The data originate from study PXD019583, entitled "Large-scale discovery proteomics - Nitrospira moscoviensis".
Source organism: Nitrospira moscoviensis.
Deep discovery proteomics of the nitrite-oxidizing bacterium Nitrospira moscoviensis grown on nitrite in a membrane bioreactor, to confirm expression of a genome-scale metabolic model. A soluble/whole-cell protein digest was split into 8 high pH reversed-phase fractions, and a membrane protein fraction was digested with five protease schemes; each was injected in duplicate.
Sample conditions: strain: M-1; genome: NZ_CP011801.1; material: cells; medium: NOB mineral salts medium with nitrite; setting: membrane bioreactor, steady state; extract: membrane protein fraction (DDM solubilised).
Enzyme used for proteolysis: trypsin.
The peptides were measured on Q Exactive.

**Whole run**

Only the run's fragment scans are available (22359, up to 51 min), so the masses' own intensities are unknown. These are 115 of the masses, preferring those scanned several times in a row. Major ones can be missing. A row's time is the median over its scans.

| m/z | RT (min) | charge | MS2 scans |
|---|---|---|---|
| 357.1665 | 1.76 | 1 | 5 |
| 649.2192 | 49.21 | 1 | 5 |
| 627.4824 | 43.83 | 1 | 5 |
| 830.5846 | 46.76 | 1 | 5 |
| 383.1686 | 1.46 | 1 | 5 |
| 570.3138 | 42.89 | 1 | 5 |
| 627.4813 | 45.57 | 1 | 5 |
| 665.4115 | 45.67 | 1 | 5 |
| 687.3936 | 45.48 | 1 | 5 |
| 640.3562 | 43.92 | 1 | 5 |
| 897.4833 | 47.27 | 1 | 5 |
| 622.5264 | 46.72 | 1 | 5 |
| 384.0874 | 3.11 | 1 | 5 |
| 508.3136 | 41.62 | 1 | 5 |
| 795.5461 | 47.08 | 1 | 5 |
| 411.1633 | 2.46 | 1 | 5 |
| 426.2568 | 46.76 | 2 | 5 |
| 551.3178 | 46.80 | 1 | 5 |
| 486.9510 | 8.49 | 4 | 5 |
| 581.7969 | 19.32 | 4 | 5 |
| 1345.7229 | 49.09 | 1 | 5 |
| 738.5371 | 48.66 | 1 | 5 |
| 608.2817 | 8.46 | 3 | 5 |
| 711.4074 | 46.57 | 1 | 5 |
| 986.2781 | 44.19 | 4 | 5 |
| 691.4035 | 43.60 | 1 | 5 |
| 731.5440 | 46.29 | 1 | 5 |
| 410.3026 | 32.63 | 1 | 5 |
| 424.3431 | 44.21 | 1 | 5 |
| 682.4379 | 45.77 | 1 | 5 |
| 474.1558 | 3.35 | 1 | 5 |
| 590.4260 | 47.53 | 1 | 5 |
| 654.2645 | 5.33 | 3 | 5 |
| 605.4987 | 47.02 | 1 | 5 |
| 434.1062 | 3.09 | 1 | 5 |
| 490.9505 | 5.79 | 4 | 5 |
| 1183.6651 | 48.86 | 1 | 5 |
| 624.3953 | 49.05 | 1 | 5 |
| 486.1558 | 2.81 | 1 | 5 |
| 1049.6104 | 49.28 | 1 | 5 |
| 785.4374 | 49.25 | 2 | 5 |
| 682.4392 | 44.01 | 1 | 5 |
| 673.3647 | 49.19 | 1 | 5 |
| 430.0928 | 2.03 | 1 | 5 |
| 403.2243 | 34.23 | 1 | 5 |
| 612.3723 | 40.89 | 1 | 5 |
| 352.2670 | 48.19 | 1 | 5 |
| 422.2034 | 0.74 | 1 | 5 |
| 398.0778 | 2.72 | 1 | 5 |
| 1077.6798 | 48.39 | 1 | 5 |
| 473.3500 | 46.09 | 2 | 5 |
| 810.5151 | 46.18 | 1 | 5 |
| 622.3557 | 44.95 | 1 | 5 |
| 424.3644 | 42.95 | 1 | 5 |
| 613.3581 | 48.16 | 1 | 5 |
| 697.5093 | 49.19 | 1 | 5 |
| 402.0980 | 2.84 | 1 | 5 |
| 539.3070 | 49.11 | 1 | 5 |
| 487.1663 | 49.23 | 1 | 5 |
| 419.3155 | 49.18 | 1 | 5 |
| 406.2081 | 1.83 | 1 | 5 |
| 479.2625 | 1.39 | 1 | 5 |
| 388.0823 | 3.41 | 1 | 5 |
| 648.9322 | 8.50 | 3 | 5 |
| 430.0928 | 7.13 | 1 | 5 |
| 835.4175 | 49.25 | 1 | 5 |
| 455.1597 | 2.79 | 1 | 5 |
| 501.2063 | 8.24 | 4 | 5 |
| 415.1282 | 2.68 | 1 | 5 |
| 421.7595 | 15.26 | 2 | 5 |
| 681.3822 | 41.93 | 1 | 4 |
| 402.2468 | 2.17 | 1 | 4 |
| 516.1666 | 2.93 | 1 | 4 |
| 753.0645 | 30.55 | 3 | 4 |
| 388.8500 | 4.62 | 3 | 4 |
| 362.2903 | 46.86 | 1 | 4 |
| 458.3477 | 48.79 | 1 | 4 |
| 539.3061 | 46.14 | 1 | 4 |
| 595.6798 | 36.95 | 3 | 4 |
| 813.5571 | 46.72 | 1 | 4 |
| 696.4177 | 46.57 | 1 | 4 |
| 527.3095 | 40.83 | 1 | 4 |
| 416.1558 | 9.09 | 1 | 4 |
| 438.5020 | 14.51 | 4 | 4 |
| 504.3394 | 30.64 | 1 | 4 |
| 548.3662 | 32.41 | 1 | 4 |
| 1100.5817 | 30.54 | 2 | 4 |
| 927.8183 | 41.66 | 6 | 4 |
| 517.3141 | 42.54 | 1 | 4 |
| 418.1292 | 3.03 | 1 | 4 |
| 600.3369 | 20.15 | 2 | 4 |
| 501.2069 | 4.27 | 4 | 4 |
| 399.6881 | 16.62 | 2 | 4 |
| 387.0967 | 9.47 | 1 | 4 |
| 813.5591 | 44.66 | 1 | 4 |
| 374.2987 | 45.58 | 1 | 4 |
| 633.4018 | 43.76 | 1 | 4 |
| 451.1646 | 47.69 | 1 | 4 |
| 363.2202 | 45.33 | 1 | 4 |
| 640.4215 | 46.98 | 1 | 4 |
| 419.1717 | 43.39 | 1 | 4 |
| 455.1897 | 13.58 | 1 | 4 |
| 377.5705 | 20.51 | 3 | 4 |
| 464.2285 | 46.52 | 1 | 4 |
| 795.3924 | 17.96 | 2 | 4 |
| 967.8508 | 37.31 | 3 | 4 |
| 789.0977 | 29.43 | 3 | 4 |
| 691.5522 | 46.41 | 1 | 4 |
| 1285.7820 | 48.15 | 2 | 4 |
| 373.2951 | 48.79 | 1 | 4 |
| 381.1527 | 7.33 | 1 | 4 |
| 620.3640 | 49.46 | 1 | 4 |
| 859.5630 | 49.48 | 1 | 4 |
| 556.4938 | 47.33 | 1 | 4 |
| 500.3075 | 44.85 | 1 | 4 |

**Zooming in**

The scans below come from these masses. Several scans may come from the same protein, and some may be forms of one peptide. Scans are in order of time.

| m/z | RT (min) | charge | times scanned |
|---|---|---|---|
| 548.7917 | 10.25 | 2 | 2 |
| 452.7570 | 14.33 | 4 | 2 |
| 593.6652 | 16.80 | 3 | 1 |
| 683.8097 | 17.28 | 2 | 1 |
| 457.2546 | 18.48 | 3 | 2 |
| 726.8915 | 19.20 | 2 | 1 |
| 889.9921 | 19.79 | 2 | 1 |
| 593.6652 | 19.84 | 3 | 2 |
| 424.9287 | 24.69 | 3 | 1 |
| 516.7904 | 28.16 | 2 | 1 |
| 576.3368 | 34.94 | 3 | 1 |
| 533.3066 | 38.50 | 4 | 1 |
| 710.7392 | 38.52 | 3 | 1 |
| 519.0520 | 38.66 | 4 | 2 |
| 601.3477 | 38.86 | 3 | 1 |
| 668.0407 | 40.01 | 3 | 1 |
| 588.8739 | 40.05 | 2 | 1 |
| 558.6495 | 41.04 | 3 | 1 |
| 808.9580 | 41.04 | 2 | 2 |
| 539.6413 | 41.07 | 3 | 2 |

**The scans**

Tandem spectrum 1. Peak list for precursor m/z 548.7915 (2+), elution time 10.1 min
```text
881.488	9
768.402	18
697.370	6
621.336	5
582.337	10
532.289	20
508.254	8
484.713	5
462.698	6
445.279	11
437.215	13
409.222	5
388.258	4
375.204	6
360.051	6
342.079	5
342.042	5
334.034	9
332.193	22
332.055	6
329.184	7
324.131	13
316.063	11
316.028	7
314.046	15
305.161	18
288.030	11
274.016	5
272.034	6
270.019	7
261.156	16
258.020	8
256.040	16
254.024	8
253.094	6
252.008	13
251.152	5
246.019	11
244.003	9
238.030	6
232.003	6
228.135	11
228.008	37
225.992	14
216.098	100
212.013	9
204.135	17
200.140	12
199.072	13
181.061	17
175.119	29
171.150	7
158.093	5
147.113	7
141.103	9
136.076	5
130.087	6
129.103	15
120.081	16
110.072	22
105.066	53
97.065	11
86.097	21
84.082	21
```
Top candidate: unknown

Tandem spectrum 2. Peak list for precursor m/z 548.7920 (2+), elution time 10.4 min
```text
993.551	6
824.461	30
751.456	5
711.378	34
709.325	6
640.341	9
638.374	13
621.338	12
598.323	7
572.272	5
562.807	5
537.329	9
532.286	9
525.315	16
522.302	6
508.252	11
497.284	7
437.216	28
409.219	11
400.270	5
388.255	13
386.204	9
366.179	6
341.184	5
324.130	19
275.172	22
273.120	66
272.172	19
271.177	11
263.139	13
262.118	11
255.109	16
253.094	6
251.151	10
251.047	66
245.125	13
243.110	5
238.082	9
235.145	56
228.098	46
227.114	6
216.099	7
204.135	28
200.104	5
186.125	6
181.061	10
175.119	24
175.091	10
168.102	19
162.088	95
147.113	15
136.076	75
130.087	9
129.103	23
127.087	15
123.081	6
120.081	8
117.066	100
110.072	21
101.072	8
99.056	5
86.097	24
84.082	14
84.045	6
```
Top candidate: [Carbamidomethyl]-SQIADHLAGK
Confidence: 0.75
Could also be: nothing close
Protein: Viral histone-like protein (hupB, A0A0K2GIF8), if the peptide is right
Peak labels:
  84.045 imm(Q-NH3)
  84.082 imm(K-NH3)
  86.097 imm(L/I)
  101.072 imm(Q)
  110.072 imm(H)
  117.066 a1
  129.103 y1-H2O
  130.087 y1-NH3
  147.113 y1
  186.125 y2-H2O
  204.135 y2
  245.125 a2
  255.109 b2-H2O
  273.120 b2
  275.172 y3
  324.130 internal ADH
  366.179 internal DHL
  386.204 b3
  388.255 y4
  437.216 internal IADH
  525.315 y5
  572.272 b5
  640.341 y6
  709.325 b6
  711.378 y7
  824.461 y8

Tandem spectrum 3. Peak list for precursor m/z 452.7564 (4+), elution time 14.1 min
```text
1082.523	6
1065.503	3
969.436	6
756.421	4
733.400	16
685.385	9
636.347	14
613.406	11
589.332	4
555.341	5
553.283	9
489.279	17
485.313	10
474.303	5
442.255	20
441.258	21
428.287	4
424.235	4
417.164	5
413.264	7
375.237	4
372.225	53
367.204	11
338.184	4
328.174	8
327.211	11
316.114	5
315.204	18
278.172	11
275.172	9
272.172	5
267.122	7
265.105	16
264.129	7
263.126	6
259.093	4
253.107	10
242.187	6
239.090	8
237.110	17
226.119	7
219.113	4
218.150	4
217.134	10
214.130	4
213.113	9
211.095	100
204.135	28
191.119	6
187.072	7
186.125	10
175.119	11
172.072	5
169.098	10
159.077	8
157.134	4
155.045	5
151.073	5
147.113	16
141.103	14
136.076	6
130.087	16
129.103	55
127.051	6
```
Top candidate: IGRNPQTGEEIK[Carbamidomethyl]IPAK
Confidence: 0.70
Could also be: nothing close
Protein: Viral histone-like protein (hupB, A0A0K2GIF8), if the peptide is right
Peak labels:
  129.103 y1-H2O
  130.087 y1-NH3
  147.113 y1
  218.150 y2
  315.204 y3
  327.211 b3
  413.264 a4
  424.235 y11 3+
  428.287 y4
  441.258 b4
  613.406 y5
  1065.503 b10-NH3
  1082.523 b10

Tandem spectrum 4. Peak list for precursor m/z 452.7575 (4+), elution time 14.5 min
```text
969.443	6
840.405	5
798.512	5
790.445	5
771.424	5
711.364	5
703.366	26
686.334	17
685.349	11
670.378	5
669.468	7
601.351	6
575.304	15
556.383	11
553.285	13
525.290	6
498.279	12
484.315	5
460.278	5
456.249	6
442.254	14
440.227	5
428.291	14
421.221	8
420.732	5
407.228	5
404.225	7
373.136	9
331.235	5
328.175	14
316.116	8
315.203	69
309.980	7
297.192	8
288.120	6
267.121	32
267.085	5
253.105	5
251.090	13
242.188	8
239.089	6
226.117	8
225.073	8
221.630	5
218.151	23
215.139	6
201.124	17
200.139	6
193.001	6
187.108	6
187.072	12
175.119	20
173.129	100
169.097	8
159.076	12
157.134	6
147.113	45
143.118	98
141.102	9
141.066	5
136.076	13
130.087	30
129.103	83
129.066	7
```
Top candidate: [Carbamidomethyl]-IGRNPQTGEEIKIPAK
Confidence: 0.75
Could also be: nothing close
Protein: Viral histone-like protein (hupB, A0A0K2GIF8), if the peptide is right
Peak labels:
  129.103 y1-H2O
  130.087 y1-NH3
  143.118 a1
  147.113 y1
  200.139 a2
  201.124 y2-NH3
  218.151 y2
  288.120 internal TGE
  297.192 y3-H2O
  315.203 y3
  316.116 internal GEE
  328.175 internal GRN
  428.291 y4
  484.315 internal EIKI
  498.279 b4
  556.383 y5
  669.468 y6
  798.512 y7

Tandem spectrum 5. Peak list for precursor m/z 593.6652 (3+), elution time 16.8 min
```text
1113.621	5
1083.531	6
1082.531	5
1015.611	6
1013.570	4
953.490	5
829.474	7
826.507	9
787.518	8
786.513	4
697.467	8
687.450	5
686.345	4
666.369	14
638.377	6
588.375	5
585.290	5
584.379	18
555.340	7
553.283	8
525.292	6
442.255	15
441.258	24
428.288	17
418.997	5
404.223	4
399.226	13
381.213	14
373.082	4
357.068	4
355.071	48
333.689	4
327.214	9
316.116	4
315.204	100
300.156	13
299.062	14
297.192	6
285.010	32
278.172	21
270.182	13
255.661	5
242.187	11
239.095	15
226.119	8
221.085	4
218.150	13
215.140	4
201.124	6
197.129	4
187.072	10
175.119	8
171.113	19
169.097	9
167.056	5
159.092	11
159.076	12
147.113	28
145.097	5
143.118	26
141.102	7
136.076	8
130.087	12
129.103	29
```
Top candidate: IGRNPQTGEEIK[Formyl]IPAK
Confidence: 0.90
Could also be: nothing close
Protein: Viral histone-like protein (hupB, A0A0K2GIF8)
Peak labels:
  129.103 y1-H2O
  130.087 y1-NH3
  141.102 internal PA-CO
  143.118 a2
  147.113 y1
  159.076 internal TG
  169.097 internal PA
  171.113 b2
  187.072 internal GE
  201.124 y2-NH3
  218.150 y2
  226.119 internal PQ
  242.187 internal IK[Formyl]-CO
  270.182 internal IK[Formyl]
  297.192 y3-H2O
  315.204 y3
  316.116 internal GEE
  327.214 b3
  333.689 b6 2+
  381.213 internal EIK[Formyl]-H2O
  399.226 internal EIK[Formyl]
  428.288 y4
  441.258 b4
  584.379 y5
  638.377 a6
  666.369 b6
  697.467 y6
  826.507 y7
  953.490 b9
  1082.531 b10
  1083.531 b10 isotope
  1113.621 y10

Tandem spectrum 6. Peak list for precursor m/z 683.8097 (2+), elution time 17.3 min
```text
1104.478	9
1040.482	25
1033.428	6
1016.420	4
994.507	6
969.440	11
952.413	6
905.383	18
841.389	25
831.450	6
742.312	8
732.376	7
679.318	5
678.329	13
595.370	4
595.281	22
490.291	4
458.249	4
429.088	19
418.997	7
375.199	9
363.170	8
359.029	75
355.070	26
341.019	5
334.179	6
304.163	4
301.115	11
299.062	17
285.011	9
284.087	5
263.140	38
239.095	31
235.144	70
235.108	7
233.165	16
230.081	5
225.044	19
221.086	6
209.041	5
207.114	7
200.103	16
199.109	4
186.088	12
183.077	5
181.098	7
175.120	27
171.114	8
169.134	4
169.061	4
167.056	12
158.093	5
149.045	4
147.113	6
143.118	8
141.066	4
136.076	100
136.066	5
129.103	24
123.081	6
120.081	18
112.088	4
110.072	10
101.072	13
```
Top candidate: VYAQYM[Oxidation]GYAER
Confidence: 0.99
Could also be: nothing close
Protein: Adenylosuccinate synthetase (purA, A0A0K2GHK8)
Peak labels:
  101.072 imm(Q)
  112.088 imm(R-NH3)
  136.076 imm(Y)
  158.093 y1-NH3
  175.120 y1
  235.144 a2
  263.140 b2
  304.163 y2
  334.179 b3
  363.170 internal YAQ
  375.199 y3
  595.281 y5
  742.312 y6
  841.389 y7-CH4SO
  905.383 y7
  969.440 y8-CH4SO
  1016.420 y8-NH3
  1033.428 y8
  1040.482 y9-CH4SO
  1104.478 y9

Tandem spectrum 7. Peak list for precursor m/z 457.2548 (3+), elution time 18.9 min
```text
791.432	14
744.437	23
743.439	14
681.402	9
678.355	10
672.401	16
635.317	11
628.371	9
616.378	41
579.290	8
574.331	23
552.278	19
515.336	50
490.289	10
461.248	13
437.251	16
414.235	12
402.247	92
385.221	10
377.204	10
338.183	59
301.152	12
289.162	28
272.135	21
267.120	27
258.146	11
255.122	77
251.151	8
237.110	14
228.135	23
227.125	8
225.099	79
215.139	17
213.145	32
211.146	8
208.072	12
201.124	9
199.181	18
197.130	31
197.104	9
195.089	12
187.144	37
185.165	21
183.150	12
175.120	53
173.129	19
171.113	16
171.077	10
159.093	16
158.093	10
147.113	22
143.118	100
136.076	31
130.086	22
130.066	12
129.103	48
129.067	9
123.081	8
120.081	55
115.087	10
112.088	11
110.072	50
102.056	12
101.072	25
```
Top candidate: SHIVDTTTLLNR
Confidence: 0.99
Could also be: nothing close
Protein: Adenylosuccinate synthetase (purA, A0A0K2GHK8)
Peak labels:
  110.072 imm(H)
  112.088 imm(R-NH3)
  158.093 y1-NH3
  175.120 y1
  197.104 a2
  225.099 b2
  272.135 y2-NH3
  289.162 y2
  338.183 b3
  385.221 y3-NH3
  402.247 y3
  437.251 b4
  515.336 y4
  552.278 b5
  616.378 y5
  635.317 b6-H2O

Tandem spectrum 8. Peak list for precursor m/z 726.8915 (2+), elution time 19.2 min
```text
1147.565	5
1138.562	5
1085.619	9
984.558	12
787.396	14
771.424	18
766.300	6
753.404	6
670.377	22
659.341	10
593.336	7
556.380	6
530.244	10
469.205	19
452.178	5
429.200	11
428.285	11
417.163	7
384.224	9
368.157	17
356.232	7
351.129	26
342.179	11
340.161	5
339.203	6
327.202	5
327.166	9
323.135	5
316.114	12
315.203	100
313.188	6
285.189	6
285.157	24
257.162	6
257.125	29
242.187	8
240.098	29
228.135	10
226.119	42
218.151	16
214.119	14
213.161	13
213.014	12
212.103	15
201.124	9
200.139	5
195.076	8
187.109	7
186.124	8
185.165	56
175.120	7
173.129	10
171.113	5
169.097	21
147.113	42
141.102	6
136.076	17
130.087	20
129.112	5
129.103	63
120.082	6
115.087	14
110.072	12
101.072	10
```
Relative to scan 5, this peptide measures about 326.21 Da lighter. Shared peaks include scan 5's y1, y2, y3 and y4.
Top candidate: [Formyl]-NPQTGEEIKIPAK
Confidence: 0.75
Could also be: nothing close
Protein: Viral histone-like protein (hupB, A0A0K2GIF8), if the peptide is right
Peak labels:
  101.072 imm(Q)
  129.103 y1-H2O
  130.087 y1-NH3
  147.113 y1
  200.139 y2-H2O
  201.124 y2-NH3
  212.103 a2
  218.151 y2
  240.098 b2
  315.203 y3
  316.114 internal GEE
  327.166 internal PQT
  340.161 a3
  351.129 b3-NH3
  368.157 b3
  417.163 internal TGEE
  428.285 y4
  429.200 internal GEEI
  452.178 b4-NH3
  469.205 b4
  556.380 y5
  766.300 b7-H2O
  1085.619 y10
  1138.562 b10

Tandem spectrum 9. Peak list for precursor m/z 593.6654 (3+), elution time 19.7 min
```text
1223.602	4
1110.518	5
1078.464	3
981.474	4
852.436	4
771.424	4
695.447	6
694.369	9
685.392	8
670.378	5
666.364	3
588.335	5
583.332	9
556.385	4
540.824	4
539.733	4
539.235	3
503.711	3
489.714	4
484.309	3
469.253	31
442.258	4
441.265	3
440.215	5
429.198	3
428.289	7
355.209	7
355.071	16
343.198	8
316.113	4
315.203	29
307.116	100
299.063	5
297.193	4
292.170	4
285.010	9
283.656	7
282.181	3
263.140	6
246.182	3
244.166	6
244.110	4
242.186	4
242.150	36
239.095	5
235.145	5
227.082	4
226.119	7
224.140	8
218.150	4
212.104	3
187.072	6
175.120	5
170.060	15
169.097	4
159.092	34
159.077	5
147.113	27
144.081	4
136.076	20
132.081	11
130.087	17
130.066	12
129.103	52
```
Same precursor as scan 5, but 3 min later. A modification may sit on another residue here, which would move the fragments between the two sites. Shared peaks include that scan's y1, y2, y3 and y4.
Top candidate: [Formyl]-IGRNPQTGEEIKIPAK
Confidence: 0.85
Could also be: nothing close
Protein: Viral histone-like protein (hupB, A0A0K2GIF8)
Peak labels:
  129.103 y1-H2O
  130.087 y1-NH3
  147.113 y1
  218.150 y2
  282.181 internal IPA
  283.656 b5 2+
  297.193 y3-H2O
  315.203 y3
  316.113 internal GEE
  355.209 b3
  428.289 y4
  429.198 internal GEEI
  469.253 b4
  556.385 y5
  694.369 b6
  852.436 b8
  981.474 b9
  1110.518 b10
  1223.602 b11

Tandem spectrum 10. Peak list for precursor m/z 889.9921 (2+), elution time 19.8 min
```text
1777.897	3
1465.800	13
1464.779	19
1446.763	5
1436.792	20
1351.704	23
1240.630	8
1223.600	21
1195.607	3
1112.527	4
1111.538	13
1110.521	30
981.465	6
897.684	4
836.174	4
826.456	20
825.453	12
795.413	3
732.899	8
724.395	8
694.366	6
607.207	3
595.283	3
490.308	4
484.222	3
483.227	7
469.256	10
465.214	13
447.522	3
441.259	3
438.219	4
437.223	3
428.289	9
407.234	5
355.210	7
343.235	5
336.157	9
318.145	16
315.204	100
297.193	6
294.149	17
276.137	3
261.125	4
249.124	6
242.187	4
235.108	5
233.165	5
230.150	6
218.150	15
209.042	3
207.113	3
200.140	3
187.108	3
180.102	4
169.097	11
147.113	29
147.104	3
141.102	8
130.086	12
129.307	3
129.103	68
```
The same neutral mass as scan 5, at another charge, but 3 min later. A modification may sit on another residue here, which would move the fragments between the two sites. The peaks in common include that scan's y1, y2, y3 and y4.
Top candidate: [Formyl]-IGRNPQTGEEIKIPAK
Confidence: 0.85
Could also be: nothing close
Protein: Viral histone-like protein (hupB, A0A0K2GIF8)
Peak labels:
  129.103 y1-H2O
  130.086 y1-NH3
  141.102 internal PA-CO
  147.113 y1
  169.097 internal PA
  200.140 y2-H2O
  218.150 y2
  242.187 internal IK
  297.193 y3-H2O
  315.204 y3
  355.210 b3
  428.289 y4
  441.259 a4
  469.256 b4
  694.366 b6
  724.395 b13-NH3 2+
  732.899 b13 2+
  795.413 b7
  981.465 b9
  1110.521 b10
  1195.607 a11
  1223.600 b11
  1351.704 b12
  1436.792 a13
  1446.763 b13-H2O
  1464.779 b13

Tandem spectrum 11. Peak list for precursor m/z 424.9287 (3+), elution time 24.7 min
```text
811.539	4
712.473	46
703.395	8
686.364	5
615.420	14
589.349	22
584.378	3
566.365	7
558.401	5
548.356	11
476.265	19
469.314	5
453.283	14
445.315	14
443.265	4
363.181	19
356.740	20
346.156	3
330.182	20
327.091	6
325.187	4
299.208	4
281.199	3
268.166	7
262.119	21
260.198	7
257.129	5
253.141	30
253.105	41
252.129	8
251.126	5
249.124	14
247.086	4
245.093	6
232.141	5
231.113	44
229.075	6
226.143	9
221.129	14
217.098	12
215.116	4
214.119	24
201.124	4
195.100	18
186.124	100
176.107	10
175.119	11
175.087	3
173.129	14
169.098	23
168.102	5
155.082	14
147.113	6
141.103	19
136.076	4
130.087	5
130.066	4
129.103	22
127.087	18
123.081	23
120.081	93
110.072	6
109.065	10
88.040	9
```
Top candidate: NVFTVPGIGKLK
Confidence: 0.99
Could also be: nothing close
Protein: Viral histone-like protein (hupB, A0A0K2GIF8)
Peak labels:
  120.081 imm(F)
  129.103 y1-H2O
  130.087 y1-NH3
  147.113 y1
  186.124 a2
  214.119 b2
  260.198 y2
  268.166 internal PGI
  299.208 internal IGK
  325.187 internal PGIG
  356.740 y7 2+
  445.315 y4
  453.283 internal PGIGK
  558.401 y5
  566.365 internal PGIGKL
  615.420 y6
  712.473 y7
  811.539 y8

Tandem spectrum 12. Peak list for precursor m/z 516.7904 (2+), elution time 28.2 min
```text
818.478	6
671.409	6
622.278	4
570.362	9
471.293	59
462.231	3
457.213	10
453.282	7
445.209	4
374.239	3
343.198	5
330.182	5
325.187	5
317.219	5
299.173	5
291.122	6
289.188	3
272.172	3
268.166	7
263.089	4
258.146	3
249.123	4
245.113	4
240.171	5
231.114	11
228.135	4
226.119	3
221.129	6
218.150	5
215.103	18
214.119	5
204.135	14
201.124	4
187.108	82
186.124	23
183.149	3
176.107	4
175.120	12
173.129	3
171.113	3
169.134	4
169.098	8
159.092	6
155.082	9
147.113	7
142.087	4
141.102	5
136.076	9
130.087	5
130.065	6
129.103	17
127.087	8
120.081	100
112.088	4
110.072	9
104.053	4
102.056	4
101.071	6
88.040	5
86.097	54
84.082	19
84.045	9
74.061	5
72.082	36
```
Top candidate: N[Deamidated]VFTVPGIGK
Confidence: 0.98
Could also be: nothing close
Protein: Viral histone-like protein (hupB, A0A0K2GIF8)
Peak labels:
  72.082 imm(V)
  74.061 imm(T)
  84.082 imm(K-NH3)
  86.097 imm(L/I)
  88.040 a1
  120.081 imm(F)
  127.087 internal PG-CO
  129.103 y1-H2O
  130.087 y1-NH3
  147.113 y1
  155.082 internal PG
  171.113 internal GI
  173.129 internal TV-CO
  186.124 y2-H2O
  187.108 a2
  201.124 internal TV
  204.135 y2
  215.103 b2
  221.129 internal FT-CO
  228.135 internal GIG
  231.114 internal FT-H2O
  249.123 internal FT
  268.166 internal PGI
  317.219 y3
  325.187 internal PGIG
  374.239 y4
  445.209 b4-H2O
  471.293 y5
  570.362 y6
  671.409 y7
  818.478 y8

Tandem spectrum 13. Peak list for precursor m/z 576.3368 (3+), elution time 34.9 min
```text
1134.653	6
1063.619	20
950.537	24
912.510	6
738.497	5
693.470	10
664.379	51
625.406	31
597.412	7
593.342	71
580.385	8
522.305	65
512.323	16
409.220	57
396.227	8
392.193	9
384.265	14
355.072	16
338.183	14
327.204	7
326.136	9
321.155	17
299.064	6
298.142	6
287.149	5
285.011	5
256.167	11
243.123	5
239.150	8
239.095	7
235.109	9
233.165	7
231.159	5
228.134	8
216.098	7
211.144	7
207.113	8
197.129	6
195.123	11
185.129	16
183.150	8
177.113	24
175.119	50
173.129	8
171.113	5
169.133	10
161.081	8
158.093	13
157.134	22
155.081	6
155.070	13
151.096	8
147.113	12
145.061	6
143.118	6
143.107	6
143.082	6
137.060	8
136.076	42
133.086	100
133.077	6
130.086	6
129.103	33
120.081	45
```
Top candidate: KGVVQILD[Dehydrated]DLAALAYR
Confidence: 0.45
Could also be: KGVVQILDD[Dehydrated]LAALAYR (0.45)
Positional isomers that this scan does not fully resolve.
Protein: Viral histone-like protein (hupB, A0A0K2GIF8)
Peak labels under the best match:
  136.076 imm(Y)
  143.082 internal AA
  157.134 internal LA-CO
  158.093 y1-NH3
  161.081 y2-NH3 2+
  175.119 y1
  185.129 internal LA
  207.113 internal AY-CO
  228.134 internal VQ
  235.109 internal AY
  256.167 internal GVV
  321.155 y2-NH3
  326.136 internal LD[Dehydrated]D
  327.204 internal VVQ
  338.183 y2
  384.265 b4
  392.193 y3-NH3
  409.220 y3
  512.323 b5
  522.305 y4
  593.342 y5
  597.412 a6
  625.406 b6
  664.379 y6
  738.497 b7
  950.537 b9
  1063.619 b10
  1134.653 b11

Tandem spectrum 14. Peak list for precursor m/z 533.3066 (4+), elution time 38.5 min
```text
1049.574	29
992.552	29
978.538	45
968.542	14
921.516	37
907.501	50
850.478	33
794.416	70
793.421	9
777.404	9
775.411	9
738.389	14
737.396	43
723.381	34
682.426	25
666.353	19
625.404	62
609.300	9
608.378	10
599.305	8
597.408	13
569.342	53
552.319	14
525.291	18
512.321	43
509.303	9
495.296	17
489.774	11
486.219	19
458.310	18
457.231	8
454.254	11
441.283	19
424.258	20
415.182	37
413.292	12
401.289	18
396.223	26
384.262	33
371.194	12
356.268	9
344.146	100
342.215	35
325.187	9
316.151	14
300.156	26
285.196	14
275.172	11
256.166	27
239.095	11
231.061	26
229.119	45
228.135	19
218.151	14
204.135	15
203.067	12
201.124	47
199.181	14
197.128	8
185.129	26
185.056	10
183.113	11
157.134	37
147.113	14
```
Top candidate: KGVVQILDDLAALAYRE[Carbamidomethyl]AK
Confidence: 0.65
Could also be: KGVVQILDDLAALAYREAK[Carbamidomethyl] (0.05)
Positional isomers that this scan does not fully resolve.
Protein: Viral histone-like protein (hupB, A0A0K2GIF8), if the peptide is right
Peak labels under the best match:
  147.113 y1
  201.124 y2-NH3
  218.151 y2
  256.166 internal GVV
  285.196 b3
  300.156 internal DLA
  344.146 internal LDD
  356.268 a4
  371.194 internal DLAA
  384.262 b4
  415.182 internal DDLA
  454.254 y7 2+
  457.231 internal ILDD
  489.774 y8 2+
  495.296 b5-NH3
  512.321 b5
  525.291 y9 2+
  597.408 a6
  608.378 b6-NH3
  625.404 b6
  723.381 y5
  794.416 y6
  907.501 y7
  968.542 b9
  978.538 y8
  992.552 b18 2+
  1049.574 y9

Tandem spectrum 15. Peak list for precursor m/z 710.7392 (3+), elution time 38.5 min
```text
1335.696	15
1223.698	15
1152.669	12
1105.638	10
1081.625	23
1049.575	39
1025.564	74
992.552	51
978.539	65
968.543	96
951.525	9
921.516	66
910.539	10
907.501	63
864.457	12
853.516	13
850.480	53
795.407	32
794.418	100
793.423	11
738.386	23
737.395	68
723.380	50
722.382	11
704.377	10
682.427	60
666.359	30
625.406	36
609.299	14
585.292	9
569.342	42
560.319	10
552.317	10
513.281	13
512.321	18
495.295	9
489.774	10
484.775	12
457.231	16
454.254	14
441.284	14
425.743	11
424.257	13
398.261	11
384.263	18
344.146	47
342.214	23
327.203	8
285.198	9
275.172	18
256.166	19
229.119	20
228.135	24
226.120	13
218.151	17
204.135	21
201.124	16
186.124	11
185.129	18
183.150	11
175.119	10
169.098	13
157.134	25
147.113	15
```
Top candidate: none found

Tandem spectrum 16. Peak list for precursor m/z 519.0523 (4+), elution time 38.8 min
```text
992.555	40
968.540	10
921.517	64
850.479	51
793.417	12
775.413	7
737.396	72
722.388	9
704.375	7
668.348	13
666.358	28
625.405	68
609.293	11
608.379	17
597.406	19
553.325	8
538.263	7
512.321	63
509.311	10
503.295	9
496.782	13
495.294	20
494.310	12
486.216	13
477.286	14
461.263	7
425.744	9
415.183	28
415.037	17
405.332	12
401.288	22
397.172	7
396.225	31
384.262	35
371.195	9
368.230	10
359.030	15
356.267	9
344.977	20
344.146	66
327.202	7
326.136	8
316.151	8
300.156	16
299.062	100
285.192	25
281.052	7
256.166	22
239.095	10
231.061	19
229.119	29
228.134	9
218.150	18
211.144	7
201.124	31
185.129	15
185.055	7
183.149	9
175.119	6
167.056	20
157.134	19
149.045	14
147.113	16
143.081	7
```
Top candidate: KGVVQILDDLAALAYREAK
Confidence: 0.90
Could also be: nothing close
Protein: Viral histone-like protein (hupB, A0A0K2GIF8)
Peak labels:
  143.081 internal AA
  147.113 y1
  157.134 internal LA-CO
  185.129 internal LA
  201.124 y2-NH3
  218.150 y2
  228.134 internal VQ
  229.119 internal LD
  231.061 internal DD
  256.166 internal GVV
  285.192 b3
  300.156 internal DLA
  327.202 internal VVQ
  344.146 internal LDD
  356.267 a4
  371.195 internal DLAA
  384.262 b4
  415.183 internal DDLA
  425.744 y7 2+
  461.263 y8 2+
  494.310 b5-H2O
  495.294 b5-NH3
  496.782 y9 2+
  503.295 y4
  512.321 b5
  553.325 y10 2+
  597.406 a6
  608.379 b6-NH3
  625.405 b6
  666.358 y5
  668.348 y12 2+
  737.396 y6
  850.479 y7
  921.517 y8
  968.540 b9
  992.555 y9

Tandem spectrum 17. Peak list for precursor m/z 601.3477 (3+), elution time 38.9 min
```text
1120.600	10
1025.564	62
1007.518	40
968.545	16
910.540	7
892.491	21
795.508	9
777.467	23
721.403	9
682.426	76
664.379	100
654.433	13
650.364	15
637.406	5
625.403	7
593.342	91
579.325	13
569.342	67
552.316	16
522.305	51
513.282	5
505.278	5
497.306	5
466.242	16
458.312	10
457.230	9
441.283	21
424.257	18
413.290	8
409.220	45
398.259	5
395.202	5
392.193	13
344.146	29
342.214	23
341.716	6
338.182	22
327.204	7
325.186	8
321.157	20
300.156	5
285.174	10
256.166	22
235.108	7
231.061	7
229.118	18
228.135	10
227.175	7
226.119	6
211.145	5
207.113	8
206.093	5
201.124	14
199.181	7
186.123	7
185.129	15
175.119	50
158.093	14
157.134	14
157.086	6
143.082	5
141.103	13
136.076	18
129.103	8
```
Top candidate: [Carbamidomethyl]-KGVVQILDDLAALAYR
Confidence: 0.55
Could also be: K[Carbamidomethyl]GVVQILDDLAALAYR (0.15)
Positional isomers that this scan does not fully resolve.
Protein: Viral histone-like protein (hupB, A0A0K2GIF8), if the peptide is right
Peak labels under the best match:
  136.076 imm(Y)
  143.082 internal AA
  157.134 internal LA-CO
  158.093 y1-NH3
  175.119 y1
  185.129 internal LA
  186.123 b1
  199.181 internal IL-CO
  201.124 internal LD-CO
  207.113 internal AY-CO
  226.119 b2-NH3
  227.175 internal IL
  228.135 internal VQ
  229.118 internal LD
  231.061 internal DD
  235.108 internal AY
  256.166 internal GVV
  285.174 b5 2+
  300.156 internal DLA
  321.157 y2-NH3
  325.186 b3-NH3
  327.204 internal VVQ
  338.182 y2
  341.716 b6 2+
  342.214 b3
  344.146 internal LDD
  392.193 y3-NH3
  398.259 b7 2+
  409.220 y3
  413.290 a4
  424.257 b4-NH3
  441.283 b4
  457.230 internal ILDD
  505.278 y4-NH3
  513.282 b9 2+
  522.305 y4
  552.316 b5-NH3
  569.342 b5
  593.342 y5
  654.433 a6
  664.379 y6
  682.426 b6
  777.467 y7
  795.508 b7
  892.491 y8
  910.540 b8
  1007.518 y9
  1025.564 b9
  1120.600 y10

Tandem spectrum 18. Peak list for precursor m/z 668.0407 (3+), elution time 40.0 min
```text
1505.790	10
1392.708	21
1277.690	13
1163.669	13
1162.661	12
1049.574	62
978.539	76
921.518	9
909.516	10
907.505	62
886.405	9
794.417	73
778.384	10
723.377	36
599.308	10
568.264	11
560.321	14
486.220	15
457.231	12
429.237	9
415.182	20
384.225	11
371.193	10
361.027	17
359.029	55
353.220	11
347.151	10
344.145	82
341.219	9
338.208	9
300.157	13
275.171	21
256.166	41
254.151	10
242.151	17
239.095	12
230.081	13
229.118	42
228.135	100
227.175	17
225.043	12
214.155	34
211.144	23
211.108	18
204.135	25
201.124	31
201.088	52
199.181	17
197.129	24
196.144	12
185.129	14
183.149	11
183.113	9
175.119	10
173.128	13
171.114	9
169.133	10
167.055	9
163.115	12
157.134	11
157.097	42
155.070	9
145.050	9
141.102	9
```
Top candidate: no reliable match

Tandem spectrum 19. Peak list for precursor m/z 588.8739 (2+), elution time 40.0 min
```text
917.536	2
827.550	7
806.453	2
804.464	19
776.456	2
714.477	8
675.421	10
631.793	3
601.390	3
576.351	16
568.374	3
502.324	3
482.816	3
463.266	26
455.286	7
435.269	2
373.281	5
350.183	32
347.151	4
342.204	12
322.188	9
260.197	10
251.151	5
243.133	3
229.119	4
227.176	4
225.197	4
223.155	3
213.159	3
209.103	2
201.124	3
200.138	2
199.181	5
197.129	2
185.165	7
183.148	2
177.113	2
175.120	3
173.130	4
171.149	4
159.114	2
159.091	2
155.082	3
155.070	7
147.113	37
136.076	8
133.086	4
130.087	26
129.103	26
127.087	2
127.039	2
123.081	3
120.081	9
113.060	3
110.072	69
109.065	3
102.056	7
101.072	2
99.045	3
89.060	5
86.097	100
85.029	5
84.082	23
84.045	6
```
Top candidate: [Formyl]-LAHLLVELIK
Confidence: 0.85
Could also be: nothing close
Protein: Transcriptional regulator (NITMOv2_4136, A0A0K2GHS5)
Peak labels:
  84.045 imm(E-H2O)
  84.082 imm(K-NH3)
  86.097 imm(L/I)
  102.056 imm(E)
  110.072 imm(H)
  129.103 y1-H2O
  130.087 y1-NH3
  147.113 y1
  185.165 internal LV-CO
  199.181 internal LL-CO
  201.124 internal VE-CO
  209.103 internal AH
  213.159 internal LV
  223.155 internal HL-CO
  227.176 internal LL
  229.119 internal VE
  243.133 internal EL
  251.151 internal HL
  260.197 y2
  322.188 a3
  342.204 internal LVE
  350.183 b3
  373.281 y3
  435.269 a4
  455.286 internal LLVE
  463.266 b4
  482.816 y8 2+
  502.324 y4
  576.351 b5
  601.390 y5
  675.421 b6
  714.477 y6
  804.464 b7

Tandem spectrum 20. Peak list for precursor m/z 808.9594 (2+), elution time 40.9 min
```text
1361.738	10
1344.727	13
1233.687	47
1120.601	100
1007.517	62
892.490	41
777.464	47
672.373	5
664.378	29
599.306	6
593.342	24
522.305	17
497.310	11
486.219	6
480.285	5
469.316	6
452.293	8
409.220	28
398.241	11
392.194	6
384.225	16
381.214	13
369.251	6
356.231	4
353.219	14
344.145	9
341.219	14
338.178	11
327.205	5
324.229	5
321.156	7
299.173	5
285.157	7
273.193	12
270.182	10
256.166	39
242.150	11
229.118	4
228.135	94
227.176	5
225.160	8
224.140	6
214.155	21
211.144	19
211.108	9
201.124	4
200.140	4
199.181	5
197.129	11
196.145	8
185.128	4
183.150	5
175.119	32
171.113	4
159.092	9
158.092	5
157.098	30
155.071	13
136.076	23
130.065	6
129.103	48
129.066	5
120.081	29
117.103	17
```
Top candidate: GVVQILDDLAALAYR
Confidence: 0.99
Could also be: nothing close
Protein: Viral histone-like protein (hupB, A0A0K2GIF8)
Peak labels:
  129.103 a2
  136.076 imm(Y)
  157.098 b2
  158.092 y1-NH3
  175.119 y1
  185.128 internal LA
  199.181 internal IL-CO
  200.140 internal VQ-CO
  201.124 internal LD-CO
  214.155 internal QI-CO
  227.176 internal IL
  228.135 internal VQ
  229.118 internal LD
  242.150 internal QI
  256.166 b3
  321.156 y2-NH3
  327.205 internal VVQ
  341.219 internal VQI
  344.145 internal LDD
  356.231 a4
  369.251 internal LAAL
  384.225 b4
  392.194 y3-NH3
  409.220 y3
  469.316 a5
  480.285 b5-NH3
  497.310 b5
  522.305 y4
  593.342 y5
  664.378 y6
  672.373 y12-H2O 2+
  777.464 y7
  892.490 y8
  1007.517 y9
  1120.601 y10
  1233.687 y11
  1344.727 y12-NH3
  1361.738 y12

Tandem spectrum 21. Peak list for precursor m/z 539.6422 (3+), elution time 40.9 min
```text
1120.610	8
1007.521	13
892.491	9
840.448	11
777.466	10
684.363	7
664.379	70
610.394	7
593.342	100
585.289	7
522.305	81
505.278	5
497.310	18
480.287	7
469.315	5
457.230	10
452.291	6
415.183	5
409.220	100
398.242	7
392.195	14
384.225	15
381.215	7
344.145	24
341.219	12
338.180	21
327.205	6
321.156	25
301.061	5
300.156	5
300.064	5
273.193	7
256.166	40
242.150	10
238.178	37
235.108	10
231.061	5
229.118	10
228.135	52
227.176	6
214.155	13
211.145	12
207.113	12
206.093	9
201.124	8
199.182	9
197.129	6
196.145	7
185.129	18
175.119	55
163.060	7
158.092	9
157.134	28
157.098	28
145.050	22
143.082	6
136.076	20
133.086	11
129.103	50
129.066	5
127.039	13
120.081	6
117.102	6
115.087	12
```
Same neutral mass as scan 20, at another charge and at about the same time. Recurring here: scan 20's y3, y4, y5, y6, y7, y8, y9 and y10.
Top candidate: GVVQILDDLAALAYR
Confidence: 0.99
Could also be: nothing close
Protein: Viral histone-like protein (hupB, A0A0K2GIF8)
Peak labels:
  115.087 internal AA-CO
  129.103 a2
  136.076 imm(Y)
  143.082 internal AA
  157.098 b2
  157.134 internal LA-CO
  158.092 y1-NH3
  175.119 y1
  185.129 internal LA
  199.182 internal IL-CO
  201.124 internal LD-CO
  207.113 internal AY-CO
  214.155 internal QI-CO
  227.176 internal IL
  228.135 internal VQ
  229.118 internal LD
  231.061 internal DD
  235.108 internal AY
  242.150 internal QI
  256.166 b3
  300.156 internal DLA
  321.156 y2-NH3
  327.205 internal VVQ
  338.180 y2
  341.219 internal VQI
  344.145 internal LDD
  384.225 b4
  392.195 y3-NH3
  409.220 y3
  415.183 internal DDLA
  457.230 internal ILDD
  469.315 a5
  480.287 b5-NH3
  497.310 b5
  505.278 y4-NH3
  522.305 y4
  593.342 y5
  610.394 b6
  664.379 y6
  777.466 y7
  840.448 b8
  892.491 y8
  1007.521 y9
  1120.610 y10

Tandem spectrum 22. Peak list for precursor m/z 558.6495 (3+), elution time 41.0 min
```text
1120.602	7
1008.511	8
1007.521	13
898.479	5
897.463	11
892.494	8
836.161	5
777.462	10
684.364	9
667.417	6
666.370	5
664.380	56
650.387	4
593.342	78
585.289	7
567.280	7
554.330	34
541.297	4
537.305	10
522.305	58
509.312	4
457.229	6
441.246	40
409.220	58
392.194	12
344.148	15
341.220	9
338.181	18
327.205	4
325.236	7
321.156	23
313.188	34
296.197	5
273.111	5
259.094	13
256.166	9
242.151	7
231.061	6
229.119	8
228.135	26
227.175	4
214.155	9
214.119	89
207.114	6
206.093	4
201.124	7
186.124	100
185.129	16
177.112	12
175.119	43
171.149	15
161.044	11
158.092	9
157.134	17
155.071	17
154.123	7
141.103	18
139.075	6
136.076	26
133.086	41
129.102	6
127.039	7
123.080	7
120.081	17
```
Compared with scan 21, this peptide measures about 57.02 Da heavier. The peaks in common include that scan's y3, y4, y5, y6, y7, y8, y9 and y10. Moved by the same mass: scan 21's b2 to 214.119, b3 to 313.188, b4 to 441.246, b5 to 554.330, b6 to 667.417.
Top candidate: [Carbamidomethyl]-GVVQILDDLAALAYR
Confidence: 0.70
Could also be: nothing close
Protein: Viral histone-like protein (hupB, A0A0K2GIF8), if the peptide is right
Peak labels:
  136.076 imm(Y)
  157.134 internal LA-CO
  158.092 y1-NH3
  175.119 y1
  185.129 internal LA
  186.124 a2
  201.124 internal LD-CO
  214.119 b2
  214.155 internal QI-CO
  227.175 internal IL
  228.135 internal VQ
  229.119 internal LD
  231.061 internal DD
  242.151 internal QI
  256.166 internal LAA
  313.188 b3
  321.156 y2-NH3
  327.205 internal VVQ
  338.181 y2
  341.220 internal VQI
  344.148 internal LDD
  392.194 y3-NH3
  409.220 y3
  441.246 b4
  457.229 internal ILDD
  522.305 y4
  537.305 b5-NH3
  554.330 b5
  593.342 y5
  650.387 b6-NH3
  664.380 y6
  667.417 b6
  777.462 y7
  892.494 y8
  897.463 b8
  1007.521 y9
  1120.602 y10

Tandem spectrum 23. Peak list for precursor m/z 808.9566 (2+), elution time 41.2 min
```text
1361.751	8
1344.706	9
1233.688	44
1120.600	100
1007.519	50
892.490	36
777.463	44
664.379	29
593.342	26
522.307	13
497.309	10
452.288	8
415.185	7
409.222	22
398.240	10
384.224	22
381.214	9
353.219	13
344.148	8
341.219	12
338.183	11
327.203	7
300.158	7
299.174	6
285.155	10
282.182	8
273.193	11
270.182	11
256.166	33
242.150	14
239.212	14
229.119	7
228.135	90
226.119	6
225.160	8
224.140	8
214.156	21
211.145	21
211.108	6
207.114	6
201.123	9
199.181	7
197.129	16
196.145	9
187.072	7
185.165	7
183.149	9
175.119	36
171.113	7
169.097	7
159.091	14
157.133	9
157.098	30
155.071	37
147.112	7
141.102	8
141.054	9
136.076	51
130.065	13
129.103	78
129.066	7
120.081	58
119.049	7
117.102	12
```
Same precursor as scan 20 and at about the same time. Shared peaks include scan 20's y5, y6, y7, y8, y9, y10, y11 and y12.
Top candidate: GVVQILDDLAALAYR
Confidence: 0.99
Could also be: nothing close
Protein: Viral histone-like protein (hupB, A0A0K2GIF8)
Peak labels:
  129.103 a2
  136.076 imm(Y)
  157.098 b2
  175.119 y1
  201.123 internal LD-CO
  214.156 internal QI-CO
  228.135 internal VQ
  229.119 internal LD
  242.150 internal QI
  256.166 b3
  300.158 internal DLA
  327.203 internal VVQ
  338.183 y2
  341.219 internal VQI
  344.148 internal LDD
  384.224 b4
  409.222 y3
  415.185 internal DDLA
  497.309 b5
  522.307 y4
  593.342 y5
  664.379 y6
  777.463 y7
  892.490 y8
  1007.519 y9
  1120.600 y10
  1233.688 y11
  1361.751 y12

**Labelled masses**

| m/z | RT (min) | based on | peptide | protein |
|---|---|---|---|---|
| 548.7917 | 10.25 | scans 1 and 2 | [Carbamidomethyl]-SQIADHLAGK (uncertain) | hupB, if the peptide is right |
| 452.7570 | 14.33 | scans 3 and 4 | [Carbamidomethyl]-IGRNPQTGEEIKIPAK (uncertain) | hupB, if the peptide is right |
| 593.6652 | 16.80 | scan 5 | IGRNPQTGEEIK[Formyl]IPAK | hupB |
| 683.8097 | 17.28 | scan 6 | VYAQYM[Oxidation]GYAER | purA |
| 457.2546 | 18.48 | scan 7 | SHIVDTTTLLNR | purA |
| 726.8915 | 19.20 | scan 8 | [Formyl]-NPQTGEEIKIPAK (uncertain) | hupB, if the peptide is right |
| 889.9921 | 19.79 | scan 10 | [Formyl]-IGRNPQTGEEIKIPAK | hupB |
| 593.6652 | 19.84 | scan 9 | [Formyl]-IGRNPQTGEEIKIPAK | hupB |
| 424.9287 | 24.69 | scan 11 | NVFTVPGIGKLK | hupB |
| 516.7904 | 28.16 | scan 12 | N[Deamidated]VFTVPGIGK | hupB |
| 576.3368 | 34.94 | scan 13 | KGVVQILD[Dehydrated]DLAALAYR (site uncertain) | hupB |
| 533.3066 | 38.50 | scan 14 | KGVVQILDDLAALAYRE[Carbamidomethyl]AK (uncertain) | hupB, if the peptide is right |
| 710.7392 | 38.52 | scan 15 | no label | - |
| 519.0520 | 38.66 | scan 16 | KGVVQILDDLAALAYREAK | hupB |
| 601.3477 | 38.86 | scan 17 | [Carbamidomethyl]-KGVVQILDDLAALAYR (uncertain) | hupB, if the peptide is right |
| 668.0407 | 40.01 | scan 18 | no label | - |
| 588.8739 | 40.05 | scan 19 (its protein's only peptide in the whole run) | [Formyl]-LAHLLVELIK | Transcriptional regulator (A0A0K2GHS5) (rests on one peptide) |
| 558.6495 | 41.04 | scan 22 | [Carbamidomethyl]-GVVQILDDLAALAYR (uncertain) | hupB, if the peptide is right |
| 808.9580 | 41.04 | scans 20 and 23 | GVVQILDDLAALAYR | hupB |
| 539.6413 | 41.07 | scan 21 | GVVQILDDLAALAYR | hupB |

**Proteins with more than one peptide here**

- Scans 5, 9, 10, 11, 12, 13, 16, 20, 21 and 23: 6 peptides of Viral histone-like protein (hupB, A0A0K2GIF8). These scans cover residues 23-53 and 61-76 of its 96 residues. Scans 2, 3, 4, 8, 14, 17 and 22 may belong here too.
- Scans 6 and 7: 2 peptides of Adenylosuccinate synthetase (purA, A0A0K2GHK8). These scans cover residues 186-196 and 199-210 of its 438 residues.